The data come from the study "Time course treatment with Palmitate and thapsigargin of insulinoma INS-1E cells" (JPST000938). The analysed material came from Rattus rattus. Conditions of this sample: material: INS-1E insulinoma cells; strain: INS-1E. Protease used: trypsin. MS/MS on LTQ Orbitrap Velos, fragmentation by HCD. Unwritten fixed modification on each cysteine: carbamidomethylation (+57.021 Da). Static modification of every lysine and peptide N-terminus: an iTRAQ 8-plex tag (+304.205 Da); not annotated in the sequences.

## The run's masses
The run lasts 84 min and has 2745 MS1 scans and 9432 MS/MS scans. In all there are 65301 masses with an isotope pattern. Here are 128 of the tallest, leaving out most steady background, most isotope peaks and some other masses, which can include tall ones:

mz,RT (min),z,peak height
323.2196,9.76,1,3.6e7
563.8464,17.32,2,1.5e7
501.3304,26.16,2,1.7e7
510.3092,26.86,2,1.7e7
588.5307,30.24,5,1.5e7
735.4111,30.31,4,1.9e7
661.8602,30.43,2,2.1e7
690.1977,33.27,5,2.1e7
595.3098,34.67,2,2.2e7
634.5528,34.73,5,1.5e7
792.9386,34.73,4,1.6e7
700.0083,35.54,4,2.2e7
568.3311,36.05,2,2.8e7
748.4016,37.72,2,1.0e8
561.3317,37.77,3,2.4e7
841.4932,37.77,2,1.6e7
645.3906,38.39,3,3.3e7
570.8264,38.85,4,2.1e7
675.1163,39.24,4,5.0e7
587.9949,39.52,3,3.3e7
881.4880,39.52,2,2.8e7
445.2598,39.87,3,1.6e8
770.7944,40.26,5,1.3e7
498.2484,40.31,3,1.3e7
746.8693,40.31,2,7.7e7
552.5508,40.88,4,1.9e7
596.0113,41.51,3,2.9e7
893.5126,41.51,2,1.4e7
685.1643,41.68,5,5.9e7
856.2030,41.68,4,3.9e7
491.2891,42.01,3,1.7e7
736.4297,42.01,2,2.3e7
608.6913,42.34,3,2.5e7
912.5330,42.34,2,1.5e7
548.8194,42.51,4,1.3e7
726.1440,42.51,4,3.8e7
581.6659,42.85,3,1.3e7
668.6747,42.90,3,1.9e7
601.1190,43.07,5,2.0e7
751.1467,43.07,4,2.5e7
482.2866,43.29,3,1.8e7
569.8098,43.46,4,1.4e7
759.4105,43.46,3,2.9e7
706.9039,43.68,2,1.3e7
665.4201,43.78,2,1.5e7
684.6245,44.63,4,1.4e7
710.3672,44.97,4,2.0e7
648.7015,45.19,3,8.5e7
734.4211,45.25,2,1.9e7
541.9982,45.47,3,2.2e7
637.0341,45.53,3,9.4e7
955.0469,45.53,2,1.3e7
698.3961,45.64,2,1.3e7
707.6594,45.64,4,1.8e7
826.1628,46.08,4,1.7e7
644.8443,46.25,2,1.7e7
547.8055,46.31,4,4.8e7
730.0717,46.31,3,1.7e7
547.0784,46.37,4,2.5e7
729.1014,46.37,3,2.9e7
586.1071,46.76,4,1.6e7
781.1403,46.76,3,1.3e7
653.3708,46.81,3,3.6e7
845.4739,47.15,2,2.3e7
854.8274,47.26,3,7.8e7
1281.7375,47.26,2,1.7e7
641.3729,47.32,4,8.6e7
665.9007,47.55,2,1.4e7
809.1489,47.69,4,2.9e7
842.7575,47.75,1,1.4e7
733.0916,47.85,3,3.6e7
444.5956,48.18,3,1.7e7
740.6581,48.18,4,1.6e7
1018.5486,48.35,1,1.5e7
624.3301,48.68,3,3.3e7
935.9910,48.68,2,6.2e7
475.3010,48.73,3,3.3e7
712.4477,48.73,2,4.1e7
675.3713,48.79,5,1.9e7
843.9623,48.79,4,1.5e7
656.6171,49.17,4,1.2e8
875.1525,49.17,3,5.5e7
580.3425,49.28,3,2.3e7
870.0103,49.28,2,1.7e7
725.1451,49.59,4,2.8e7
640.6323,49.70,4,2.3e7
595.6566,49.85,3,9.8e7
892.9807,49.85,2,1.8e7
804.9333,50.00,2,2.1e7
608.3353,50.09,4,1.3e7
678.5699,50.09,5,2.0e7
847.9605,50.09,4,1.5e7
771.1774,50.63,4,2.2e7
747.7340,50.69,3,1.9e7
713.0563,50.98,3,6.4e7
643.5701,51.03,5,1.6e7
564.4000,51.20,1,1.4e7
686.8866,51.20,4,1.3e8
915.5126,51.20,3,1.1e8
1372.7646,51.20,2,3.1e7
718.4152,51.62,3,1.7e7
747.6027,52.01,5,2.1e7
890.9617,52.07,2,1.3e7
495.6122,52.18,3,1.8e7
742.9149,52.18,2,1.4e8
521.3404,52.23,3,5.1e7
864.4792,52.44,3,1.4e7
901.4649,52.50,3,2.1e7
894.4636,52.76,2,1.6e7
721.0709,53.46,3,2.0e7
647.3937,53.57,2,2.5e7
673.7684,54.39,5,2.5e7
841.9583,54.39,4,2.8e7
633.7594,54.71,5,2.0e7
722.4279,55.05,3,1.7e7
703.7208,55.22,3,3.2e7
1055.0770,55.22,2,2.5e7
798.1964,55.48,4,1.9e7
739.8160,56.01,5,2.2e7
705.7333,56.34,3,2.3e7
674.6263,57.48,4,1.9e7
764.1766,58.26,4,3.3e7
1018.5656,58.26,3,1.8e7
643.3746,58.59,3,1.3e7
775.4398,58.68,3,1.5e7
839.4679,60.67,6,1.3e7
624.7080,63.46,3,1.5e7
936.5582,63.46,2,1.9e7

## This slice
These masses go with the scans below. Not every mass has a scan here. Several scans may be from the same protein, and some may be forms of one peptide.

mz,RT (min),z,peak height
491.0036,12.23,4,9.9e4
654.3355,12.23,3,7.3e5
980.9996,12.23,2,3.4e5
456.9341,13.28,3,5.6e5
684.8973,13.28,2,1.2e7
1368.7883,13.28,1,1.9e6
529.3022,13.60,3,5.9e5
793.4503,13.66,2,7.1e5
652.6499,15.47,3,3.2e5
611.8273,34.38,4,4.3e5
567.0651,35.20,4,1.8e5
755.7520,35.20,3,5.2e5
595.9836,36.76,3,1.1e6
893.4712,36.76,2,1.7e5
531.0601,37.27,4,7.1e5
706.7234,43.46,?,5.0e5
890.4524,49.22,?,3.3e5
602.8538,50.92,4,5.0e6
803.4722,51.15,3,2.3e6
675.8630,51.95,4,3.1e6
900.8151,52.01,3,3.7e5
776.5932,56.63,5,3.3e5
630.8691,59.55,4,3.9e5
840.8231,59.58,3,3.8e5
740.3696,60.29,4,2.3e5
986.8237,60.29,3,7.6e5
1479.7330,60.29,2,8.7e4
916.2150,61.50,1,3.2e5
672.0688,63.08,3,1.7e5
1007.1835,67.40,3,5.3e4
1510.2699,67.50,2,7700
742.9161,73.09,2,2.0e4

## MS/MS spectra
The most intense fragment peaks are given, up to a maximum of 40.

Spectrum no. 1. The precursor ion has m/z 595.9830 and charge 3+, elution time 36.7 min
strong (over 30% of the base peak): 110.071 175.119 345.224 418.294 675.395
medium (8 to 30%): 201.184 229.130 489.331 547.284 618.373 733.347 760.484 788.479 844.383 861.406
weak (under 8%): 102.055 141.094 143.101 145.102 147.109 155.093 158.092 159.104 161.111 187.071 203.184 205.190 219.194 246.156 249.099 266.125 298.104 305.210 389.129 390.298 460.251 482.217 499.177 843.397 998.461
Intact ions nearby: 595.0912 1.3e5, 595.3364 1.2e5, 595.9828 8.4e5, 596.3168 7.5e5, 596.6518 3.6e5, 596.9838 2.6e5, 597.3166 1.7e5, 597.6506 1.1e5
Candidate: LAEGLHQGESDVAR
Certainty: confident, 99%
Other candidates: none in contention
Protein: MMS19 nucleotide excision repair protein (Mms19, M0R6T4, Rattus norvegicus)
Marked peaks: 110.071 immonium H; 418.294 b1; 675.395 b4; 345.224 y3; 175.119 y1; 733.347 y7; 489.331 b2; 861.406 y8; 788.479 b5; 844.383 y8-NH3; 618.373 b3; 547.284 y5; 760.484 a5; 229.130 y2-NH3; 158.092 y1-NH3; 305.210 whole tag; 266.125 int HQ; 390.298 a1; 102.055 immonium E; 843.397 y8-H2O; 998.461 y9; 246.156 y2; 187.071 int EG; 460.251 y4; 389.129 int GESD

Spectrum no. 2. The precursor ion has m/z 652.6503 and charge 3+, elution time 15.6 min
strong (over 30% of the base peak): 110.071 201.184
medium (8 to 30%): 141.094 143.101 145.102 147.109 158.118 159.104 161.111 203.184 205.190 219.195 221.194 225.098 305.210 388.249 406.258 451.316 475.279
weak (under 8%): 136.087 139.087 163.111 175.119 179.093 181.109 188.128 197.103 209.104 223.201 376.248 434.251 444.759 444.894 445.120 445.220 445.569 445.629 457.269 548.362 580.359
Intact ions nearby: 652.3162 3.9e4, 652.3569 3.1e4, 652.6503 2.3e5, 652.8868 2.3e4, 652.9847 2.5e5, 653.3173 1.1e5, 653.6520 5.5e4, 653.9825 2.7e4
Candidate: no reliable match

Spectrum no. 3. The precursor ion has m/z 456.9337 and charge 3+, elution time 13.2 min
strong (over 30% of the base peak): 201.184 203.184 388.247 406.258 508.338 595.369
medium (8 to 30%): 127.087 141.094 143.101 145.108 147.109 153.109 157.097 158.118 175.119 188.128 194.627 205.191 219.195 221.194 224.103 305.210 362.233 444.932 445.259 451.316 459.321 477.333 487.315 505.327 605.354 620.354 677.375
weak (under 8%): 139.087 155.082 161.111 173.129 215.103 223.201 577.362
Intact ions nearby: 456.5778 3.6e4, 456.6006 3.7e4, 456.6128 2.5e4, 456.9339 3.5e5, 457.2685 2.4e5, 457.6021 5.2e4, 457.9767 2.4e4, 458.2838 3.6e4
Candidate: TVDGPSGK
Certainty: confident, 99%
Other candidates: none in contention
Protein: Glyceraldehyde-3-phosphate dehydrogenase (Gapdh, P04797, Rattus norvegicus)
Marked peaks: 406.258 b1; 595.369 y3; 508.338 y2; 620.354 b3; 677.375 b4; 451.316 y1; 505.327 b2; 305.210 whole tag; 487.315 b2-H2O; 477.333 a2; 577.362 y3-H2O

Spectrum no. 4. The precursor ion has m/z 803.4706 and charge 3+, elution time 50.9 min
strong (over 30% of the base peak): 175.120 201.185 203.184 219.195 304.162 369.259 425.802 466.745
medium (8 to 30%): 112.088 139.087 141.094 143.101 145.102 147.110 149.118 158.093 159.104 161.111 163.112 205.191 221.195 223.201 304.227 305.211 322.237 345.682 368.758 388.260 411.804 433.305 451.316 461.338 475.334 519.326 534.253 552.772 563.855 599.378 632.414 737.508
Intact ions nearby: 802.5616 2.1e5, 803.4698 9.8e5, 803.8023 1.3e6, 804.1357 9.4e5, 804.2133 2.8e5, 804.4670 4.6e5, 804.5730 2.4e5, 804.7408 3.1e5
Candidate: KLVIIEGDLERTEER
Certainty: confident, 98%
Other candidates: none in contention
Protein: Tropomyosin alpha-3 chain (Tpm3, Q63610, Rattus norvegicus)
Marked peaks: 175.120 y1; 369.259 b1++; 304.162 y2; 425.802 b2++; 466.745 y7++; 475.334 b3++; 737.508 b1; 305.211 whole tag; 345.682 y5++; 534.253 y4; 112.088 immonium R-NH3; 158.093 y1-NH3; 552.772 y9++

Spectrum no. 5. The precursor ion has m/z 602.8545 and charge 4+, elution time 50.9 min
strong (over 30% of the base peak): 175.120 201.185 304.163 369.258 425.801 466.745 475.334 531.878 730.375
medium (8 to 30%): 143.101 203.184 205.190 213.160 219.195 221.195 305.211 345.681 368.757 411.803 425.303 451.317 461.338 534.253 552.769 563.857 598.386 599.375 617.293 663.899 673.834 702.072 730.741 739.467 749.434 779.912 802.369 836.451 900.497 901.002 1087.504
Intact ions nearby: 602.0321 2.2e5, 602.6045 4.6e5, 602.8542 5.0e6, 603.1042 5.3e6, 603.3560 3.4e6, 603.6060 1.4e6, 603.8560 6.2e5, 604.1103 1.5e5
The same neutral mass as scan 4, in a different charge state and at about the same time. The peaks in common include that scan's b2++, b3++, y1, y2, y4, y5++, y7++ and y9++.
Candidate: KLVIIEGDLERTEER
Certainty: confident, 99%
Other candidates: none in contention
Protein: Tropomyosin alpha-3 chain (Tpm3, Q63610, Rattus norvegicus)
Marked peaks: 369.258 b1++; 466.745 y7++; 425.801 b2++; 475.334 b3++; 304.163 y2; 175.120 y1; 730.375 y12++; 531.878 b4++; 552.769 y9++; 836.451 y14++; 779.912 y13++; 673.834 y11++; 345.681 y5++; 534.253 y4; 1087.504 y9-NH3; 213.160 int LV; 617.293 y10++; 305.211 whole tag; 802.369 y6-NH3

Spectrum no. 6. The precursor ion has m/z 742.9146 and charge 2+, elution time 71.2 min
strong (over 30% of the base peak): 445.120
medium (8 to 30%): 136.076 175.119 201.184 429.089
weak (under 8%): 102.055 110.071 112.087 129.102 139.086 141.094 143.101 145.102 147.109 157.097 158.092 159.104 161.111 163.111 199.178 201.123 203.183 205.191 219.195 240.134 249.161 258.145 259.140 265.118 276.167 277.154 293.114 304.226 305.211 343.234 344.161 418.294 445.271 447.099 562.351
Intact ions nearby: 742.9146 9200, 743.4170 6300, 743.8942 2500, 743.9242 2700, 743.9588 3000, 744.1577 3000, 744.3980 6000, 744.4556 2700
Candidate: none found

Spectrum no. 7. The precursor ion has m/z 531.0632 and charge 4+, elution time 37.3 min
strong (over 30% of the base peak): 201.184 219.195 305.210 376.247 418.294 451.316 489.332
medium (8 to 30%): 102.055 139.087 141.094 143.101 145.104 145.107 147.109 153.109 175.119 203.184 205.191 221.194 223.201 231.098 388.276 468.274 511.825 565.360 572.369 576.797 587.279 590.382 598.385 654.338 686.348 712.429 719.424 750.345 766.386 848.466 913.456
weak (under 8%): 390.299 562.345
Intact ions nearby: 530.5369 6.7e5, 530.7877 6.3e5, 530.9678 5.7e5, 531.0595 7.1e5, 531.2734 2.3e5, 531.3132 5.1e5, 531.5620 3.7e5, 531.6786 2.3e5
Candidate: AITEEEKNFK
Certainty: confident, 99%
Other candidates: none in contention
Protein: Large ribosomal subunit protein eL13 (Rpl13, P41123, Rattus norvegicus)
Marked peaks: 376.247 b1; 451.316 y1; 489.332 b2; 305.210 whole tag; 102.055 immonium E; 572.369 b3-H2O; 719.424 b4; 598.385 y2; 712.429 y3; 468.274 y6+++; 590.382 b3; 848.466 b5

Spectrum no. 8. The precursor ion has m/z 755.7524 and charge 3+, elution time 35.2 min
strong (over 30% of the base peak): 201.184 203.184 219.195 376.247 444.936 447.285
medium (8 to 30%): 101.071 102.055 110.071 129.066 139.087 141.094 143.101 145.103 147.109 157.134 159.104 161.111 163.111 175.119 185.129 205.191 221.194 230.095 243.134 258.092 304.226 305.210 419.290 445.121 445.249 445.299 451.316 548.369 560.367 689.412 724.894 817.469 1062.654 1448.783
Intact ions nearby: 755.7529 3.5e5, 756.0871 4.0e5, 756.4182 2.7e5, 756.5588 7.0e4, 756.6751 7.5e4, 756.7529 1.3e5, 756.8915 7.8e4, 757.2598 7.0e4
Candidate: AALEQPCEGSLTRPK
Certainty: confident, 99%
Other candidates: none in contention
Protein: Complexin-2 (Cplx2, P84087, Rattus norvegicus)
Marked peaks: 376.247 b1; 447.285 b2; 560.367 b3; 689.412 b4; 548.369 y2; 1062.654 y7; 451.316 y1; 305.210 whole tag; 101.071 immonium Q; 724.894 y10++; 817.469 b5; 102.055 immonium E; 1448.783 y10; 419.290 a2

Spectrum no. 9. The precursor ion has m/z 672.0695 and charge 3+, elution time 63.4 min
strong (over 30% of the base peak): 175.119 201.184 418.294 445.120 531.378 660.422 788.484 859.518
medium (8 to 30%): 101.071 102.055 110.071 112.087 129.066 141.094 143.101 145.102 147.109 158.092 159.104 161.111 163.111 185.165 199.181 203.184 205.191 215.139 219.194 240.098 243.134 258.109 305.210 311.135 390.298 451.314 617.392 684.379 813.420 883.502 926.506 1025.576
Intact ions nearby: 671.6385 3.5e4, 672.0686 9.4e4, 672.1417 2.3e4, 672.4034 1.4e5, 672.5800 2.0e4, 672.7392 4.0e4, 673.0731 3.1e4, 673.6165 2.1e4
Candidate: LLEQALVIEEQLRR
Certainty: probable, 90%
Other candidates: none in contention
Protein: Chromodomain-helicase-DNA-binding protein 5 (Chd5, D3ZD32, Rattus norvegicus)
Marked peaks: 418.294 b1; 175.119 y1; 531.378 b2; 660.422 b3; 859.518 b5; 788.484 b4; 101.071 immonium Q; 240.098 int EQ-H2O; 243.134 int LE; 258.109 int EQ; 926.506 y7-NH3; 102.055 immonium E; 305.210 whole tag; 813.420 y6-NH3; 112.087 immonium R-NH3; 1025.576 y8-NH3; 215.139 int LE-CO; 158.092 y1-NH3; 684.379 y5-NH3; 390.298 a1

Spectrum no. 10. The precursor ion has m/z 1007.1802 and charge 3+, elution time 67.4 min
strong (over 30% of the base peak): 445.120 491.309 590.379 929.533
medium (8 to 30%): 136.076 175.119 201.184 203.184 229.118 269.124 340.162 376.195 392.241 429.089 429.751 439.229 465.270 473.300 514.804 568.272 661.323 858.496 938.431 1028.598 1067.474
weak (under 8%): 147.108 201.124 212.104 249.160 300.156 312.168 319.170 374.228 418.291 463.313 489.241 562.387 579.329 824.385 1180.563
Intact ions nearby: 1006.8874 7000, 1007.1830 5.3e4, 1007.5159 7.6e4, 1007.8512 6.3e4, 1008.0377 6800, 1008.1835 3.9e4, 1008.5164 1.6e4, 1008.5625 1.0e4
Candidate: SVVPGGGAVEAALSIYLENYATSM[+15.9949]GSR
Certainty: probable, 90%
Other candidates: none in contention
Protein: T-complex protein 1 subunit alpha (Tcp1, P28480, Rattus norvegicus)
Marked peaks: 590.379 b3; 929.533 b8; 491.309 b2; 858.496 b7; 340.162 int PGGGA; 269.124 int PGGG; 392.241 b1; 229.118 int VE; 136.076 immonium Y; 473.300 b2-H2O; 439.229 int PGGGAV; 175.119 y1; 661.323 y7-CH4SO; 938.431 y9-CH4SO; 1028.598 b9; 1067.474 y10-CH4SO; 562.387 a3; 319.170 y3; 489.241 y5-CH4SO; 1180.563 y11-CH4SO; 463.313 a2; 201.124 int LS; 824.385 y8-CH4SO; 212.104 int PGG; 300.156 int AVE

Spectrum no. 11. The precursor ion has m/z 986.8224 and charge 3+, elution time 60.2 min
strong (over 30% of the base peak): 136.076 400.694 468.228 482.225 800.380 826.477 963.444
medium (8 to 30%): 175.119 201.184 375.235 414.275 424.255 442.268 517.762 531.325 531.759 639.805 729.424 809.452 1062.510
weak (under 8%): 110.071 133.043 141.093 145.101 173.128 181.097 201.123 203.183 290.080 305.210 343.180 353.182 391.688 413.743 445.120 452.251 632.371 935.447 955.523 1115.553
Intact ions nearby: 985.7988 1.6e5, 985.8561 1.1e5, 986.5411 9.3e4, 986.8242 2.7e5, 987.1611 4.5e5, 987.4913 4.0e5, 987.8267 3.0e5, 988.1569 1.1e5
Candidate: HGGEDYVFSLLTGYCEPPTGVSLR
Certainty: confident, 99%
Other candidates: none in contention
Protein: Cytochrome c-1 (Cyc1, D3ZFQ8, Rattus norvegicus)
Marked peaks: 400.694 b5++; 482.225 b6++; 826.477 y8; 800.380 b5; 963.444 b6; 136.076 immonium Y; 531.759 b7++; 442.268 b1; 639.805 y11++; 175.119 y1; 1062.510 b7; 729.424 y7; 809.452 y8-NH3; 531.325 y5; 375.235 y3; 414.275 a1; 391.688 b5-H2O++; 1115.553 y10; 413.743 y8++; 290.080 int CE; 133.043 immonium C(cam); 632.371 y6; 935.447 a6; 343.180 b4++; 353.182 int PPTG; 452.251 int PPTGV; 173.128 int SL-CO; 110.071 immonium H; 201.123 int SL; 305.210 whole tag; 955.523 y9

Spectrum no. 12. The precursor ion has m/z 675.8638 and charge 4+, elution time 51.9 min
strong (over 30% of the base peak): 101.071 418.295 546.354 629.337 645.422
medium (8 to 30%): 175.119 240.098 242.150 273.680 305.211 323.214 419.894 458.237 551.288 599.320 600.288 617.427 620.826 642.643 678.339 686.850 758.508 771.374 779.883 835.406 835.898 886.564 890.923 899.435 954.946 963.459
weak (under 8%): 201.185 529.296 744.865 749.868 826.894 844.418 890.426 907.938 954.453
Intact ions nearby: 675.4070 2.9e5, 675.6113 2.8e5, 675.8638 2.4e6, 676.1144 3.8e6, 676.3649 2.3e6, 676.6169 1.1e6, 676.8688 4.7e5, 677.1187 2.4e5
Candidate: IQVLQQQADDAEERAERLQR
Certainty: confident, 99%
Other candidates: none in contention
Protein: Tropomyosin alpha-3 chain (Tpm3, Q63610, Rattus norvegicus)
Marked peaks: 546.354 b2; 645.422 b3; 418.295 b1; 101.071 immonium Q; 629.337 y10++; 686.850 y11++; 758.508 b4; 779.883 y13++; 620.826 y10-NH3++; 678.339 y11-NH3++; 242.150 int LQ; 899.435 y15-NH3++; 305.211 whole tag; 175.119 y1; 963.459 y16-NH3++; 617.427 a3; 771.374 y13-NH3++; 419.894 y10+++; 835.406 y14-NH3++; 458.237 y11+++; 886.564 b5; 835.898 y14-NH3++ isotope; 529.296 y8++; 907.938 y15++

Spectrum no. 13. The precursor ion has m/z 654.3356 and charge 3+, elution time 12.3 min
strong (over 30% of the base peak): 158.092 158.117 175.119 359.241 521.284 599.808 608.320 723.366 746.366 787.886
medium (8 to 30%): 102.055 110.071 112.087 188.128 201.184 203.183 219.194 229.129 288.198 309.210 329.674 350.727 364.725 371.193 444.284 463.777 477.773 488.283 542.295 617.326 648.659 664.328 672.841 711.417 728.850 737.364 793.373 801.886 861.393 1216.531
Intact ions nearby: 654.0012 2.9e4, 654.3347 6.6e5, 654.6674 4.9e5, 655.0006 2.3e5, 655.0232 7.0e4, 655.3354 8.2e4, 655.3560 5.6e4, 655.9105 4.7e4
Candidate: RRQPEEDEEELAR
Certainty: confident, 99%
Other candidates: none in contention
Protein: AP-3 complex subunit delta-1 (Ap3d1, F7F0K5, Rattus norvegicus)
Marked peaks: 175.119 y1; 608.320 b7++; 599.808 b7-NH3++; 359.241 y3; 746.366 y6; 158.092 y1-NH3; 737.364 b9++; 648.659 precursor-NH3+++; 801.886 b10++; 102.055 immonium E; 728.850 b9-NH3++; 477.773 b5-NH3++; 488.283 y4; 664.328 b8-NH3++; 112.087 immonium R-NH3; 617.326 y5; 861.393 y7; 793.373 b10-NH3++; 309.210 b2++; 229.129 y2-NH3; 542.295 b6-NH3++; 1216.531 y10; 364.725 b3-NH3++; 672.841 b8++

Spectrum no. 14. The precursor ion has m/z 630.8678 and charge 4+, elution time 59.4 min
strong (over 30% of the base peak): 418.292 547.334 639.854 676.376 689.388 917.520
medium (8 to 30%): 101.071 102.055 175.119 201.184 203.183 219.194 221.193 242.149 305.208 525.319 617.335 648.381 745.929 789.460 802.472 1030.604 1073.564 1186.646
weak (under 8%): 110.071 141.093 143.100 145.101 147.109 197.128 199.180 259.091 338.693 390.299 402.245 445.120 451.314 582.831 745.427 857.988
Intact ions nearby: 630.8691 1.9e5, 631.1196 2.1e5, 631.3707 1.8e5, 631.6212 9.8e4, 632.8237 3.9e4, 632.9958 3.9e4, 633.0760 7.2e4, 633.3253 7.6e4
Candidate: IEELQLIVNDKSQNLR
Certainty: confident, 99%
Other candidates: none in contention
Protein: 26S proteasome regulatory subunit 8 (Psmc5, P62198, Rattus norvegicus)
Marked peaks: 676.376 b3; 418.292 b1; 547.334 b2; 689.388 y9++; 917.520 b5; 639.854 y8++; 745.929 y10++; 525.319 y6++; 789.460 b4; 802.472 y11++; 617.335 y5; 175.119 y1; 305.208 whole tag; 242.149 int LQ; 102.055 immonium E; 101.071 immonium Q; 648.381 a3; 1030.604 b6; 259.091 int EE; 402.245 y3; 582.831 y7++; 857.988 y12-NH3++; 390.299 a1

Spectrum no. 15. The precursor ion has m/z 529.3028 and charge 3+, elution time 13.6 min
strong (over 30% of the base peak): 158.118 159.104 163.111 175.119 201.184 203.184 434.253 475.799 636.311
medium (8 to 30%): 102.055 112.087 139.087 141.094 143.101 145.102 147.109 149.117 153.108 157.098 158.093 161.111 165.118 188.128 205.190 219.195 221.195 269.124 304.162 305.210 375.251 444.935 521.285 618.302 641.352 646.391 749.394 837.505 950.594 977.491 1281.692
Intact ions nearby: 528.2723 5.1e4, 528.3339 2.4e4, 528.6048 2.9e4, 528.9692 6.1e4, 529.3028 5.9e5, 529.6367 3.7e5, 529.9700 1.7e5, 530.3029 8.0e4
Candidate: ESDITKER
Certainty: confident, 99%
Other candidates: none in contention
Protein: T-complex protein 1 subunit alpha (Tcp1, P28480, Rattus norvegicus)
Marked peaks: 636.311 b3; 175.119 y1; 434.253 b1; 475.799 y5++; 305.210 whole tag; 158.093 y1-NH3; 521.285 b2; 112.087 immonium R-NH3; 102.055 immonium E; 618.302 b3-H2O; 304.162 y2; 950.594 y5; 837.505 y4; 749.394 b4

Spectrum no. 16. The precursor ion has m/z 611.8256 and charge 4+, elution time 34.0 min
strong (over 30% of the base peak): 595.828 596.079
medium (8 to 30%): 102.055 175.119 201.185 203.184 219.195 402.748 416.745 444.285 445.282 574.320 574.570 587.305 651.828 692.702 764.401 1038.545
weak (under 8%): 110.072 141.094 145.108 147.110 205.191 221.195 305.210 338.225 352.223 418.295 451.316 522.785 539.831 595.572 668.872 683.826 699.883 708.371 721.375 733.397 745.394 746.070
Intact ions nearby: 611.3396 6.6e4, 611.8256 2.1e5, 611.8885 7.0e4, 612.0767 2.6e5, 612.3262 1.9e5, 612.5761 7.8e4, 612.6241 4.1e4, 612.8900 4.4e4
Candidate: RIEEM[+15.9949]EEELQKTER
Certainty: probable, 90%
Other candidates: none in contention
Protein: MIA SH3 domain ER export factor 3 (Mia3, A0ABK0LMS4, Rattus norvegicus)
Marked peaks: 596.079 precursor-CH4SO++++ isotope; 595.828 precursor-CH4SO++++; 175.119 y1; 102.055 immonium E; 416.745 b4++; 352.223 b3++; 683.826 b8++; 539.831 y6++; 668.872 y8++; 305.210 whole tag; 733.397 y9++

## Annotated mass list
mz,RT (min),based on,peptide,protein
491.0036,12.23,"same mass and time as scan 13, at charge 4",RRQPEEDEEELAR,Ap3d1
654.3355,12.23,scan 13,RRQPEEDEEELAR,Ap3d1
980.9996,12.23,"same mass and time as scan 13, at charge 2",RRQPEEDEEELAR,Ap3d1
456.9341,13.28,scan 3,TVDGPSGK,Gapdh
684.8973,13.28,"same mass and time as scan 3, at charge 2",TVDGPSGK,Gapdh
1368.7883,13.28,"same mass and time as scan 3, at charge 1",TVDGPSGK,Gapdh
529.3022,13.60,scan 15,ESDITKER,Tcp1
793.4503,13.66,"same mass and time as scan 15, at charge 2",ESDITKER,Tcp1
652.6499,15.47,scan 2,unassigned,-
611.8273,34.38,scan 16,RIEEM[+15.9949]EEELQKTER,Mia3
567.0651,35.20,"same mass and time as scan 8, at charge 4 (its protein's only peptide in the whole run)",AALEQPCEGSLTRPK,Cplx2 (rests on one peptide)
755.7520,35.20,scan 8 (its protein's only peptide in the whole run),AALEQPCEGSLTRPK,Cplx2 (rests on one peptide)
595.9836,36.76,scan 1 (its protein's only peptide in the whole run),LAEGLHQGESDVAR,Mms19 (rests on one peptide)
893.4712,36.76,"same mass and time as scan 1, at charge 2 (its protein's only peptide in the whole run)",LAEGLHQGESDVAR,Mms19 (rests on one peptide)
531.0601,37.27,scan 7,AITEEEKNFK,Rpl13
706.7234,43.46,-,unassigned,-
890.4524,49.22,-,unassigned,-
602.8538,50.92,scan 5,KLVIIEGDLERTEER,Tpm3
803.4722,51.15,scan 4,KLVIIEGDLERTEER,Tpm3
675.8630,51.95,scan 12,IQVLQQQADDAEERAERLQR,Tpm3
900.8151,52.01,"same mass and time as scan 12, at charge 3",IQVLQQQADDAEERAERLQR,Tpm3
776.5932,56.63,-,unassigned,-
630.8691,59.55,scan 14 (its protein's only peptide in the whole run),IEELQLIVNDKSQNLR,Psmc5 (rests on one peptide)
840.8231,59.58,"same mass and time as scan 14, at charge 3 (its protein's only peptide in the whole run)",IEELQLIVNDKSQNLR,Psmc5 (rests on one peptide)
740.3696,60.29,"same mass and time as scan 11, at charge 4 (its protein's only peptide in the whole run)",HGGEDYVFSLLTGYCEPPTGVSLR,Cyc1 (rests on one peptide)
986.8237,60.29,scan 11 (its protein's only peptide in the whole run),HGGEDYVFSLLTGYCEPPTGVSLR,Cyc1 (rests on one peptide)
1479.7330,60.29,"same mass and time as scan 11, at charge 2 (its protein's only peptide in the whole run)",HGGEDYVFSLLTGYCEPPTGVSLR,Cyc1 (rests on one peptide)
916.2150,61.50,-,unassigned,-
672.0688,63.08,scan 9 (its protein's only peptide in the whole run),LLEQALVIEEQLRR,Chd5 (rests on one peptide)
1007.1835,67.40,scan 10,SVVPGGGAVEAALSIYLENYATSM[+15.9949]GSR,Tcp1
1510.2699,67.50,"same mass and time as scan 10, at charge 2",SVVPGGGAVEAALSIYLENYATSM[+15.9949]GSR,Tcp1
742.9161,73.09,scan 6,unassigned,-

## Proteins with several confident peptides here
- Scans 4, 5 and 12: 2 peptides of Tropomyosin alpha-3 chain (Tpm3, Q63610, Rattus norvegicus). These scans cover residues 14-33 and 132-146 of its 248 residues.
- Scans 10 and 15: 2 peptides of T-complex protein 1 subunit alpha (Tcp1, P28480, Rattus norvegicus). These scans cover residues 267-274 and 407-433 of its 556 residues.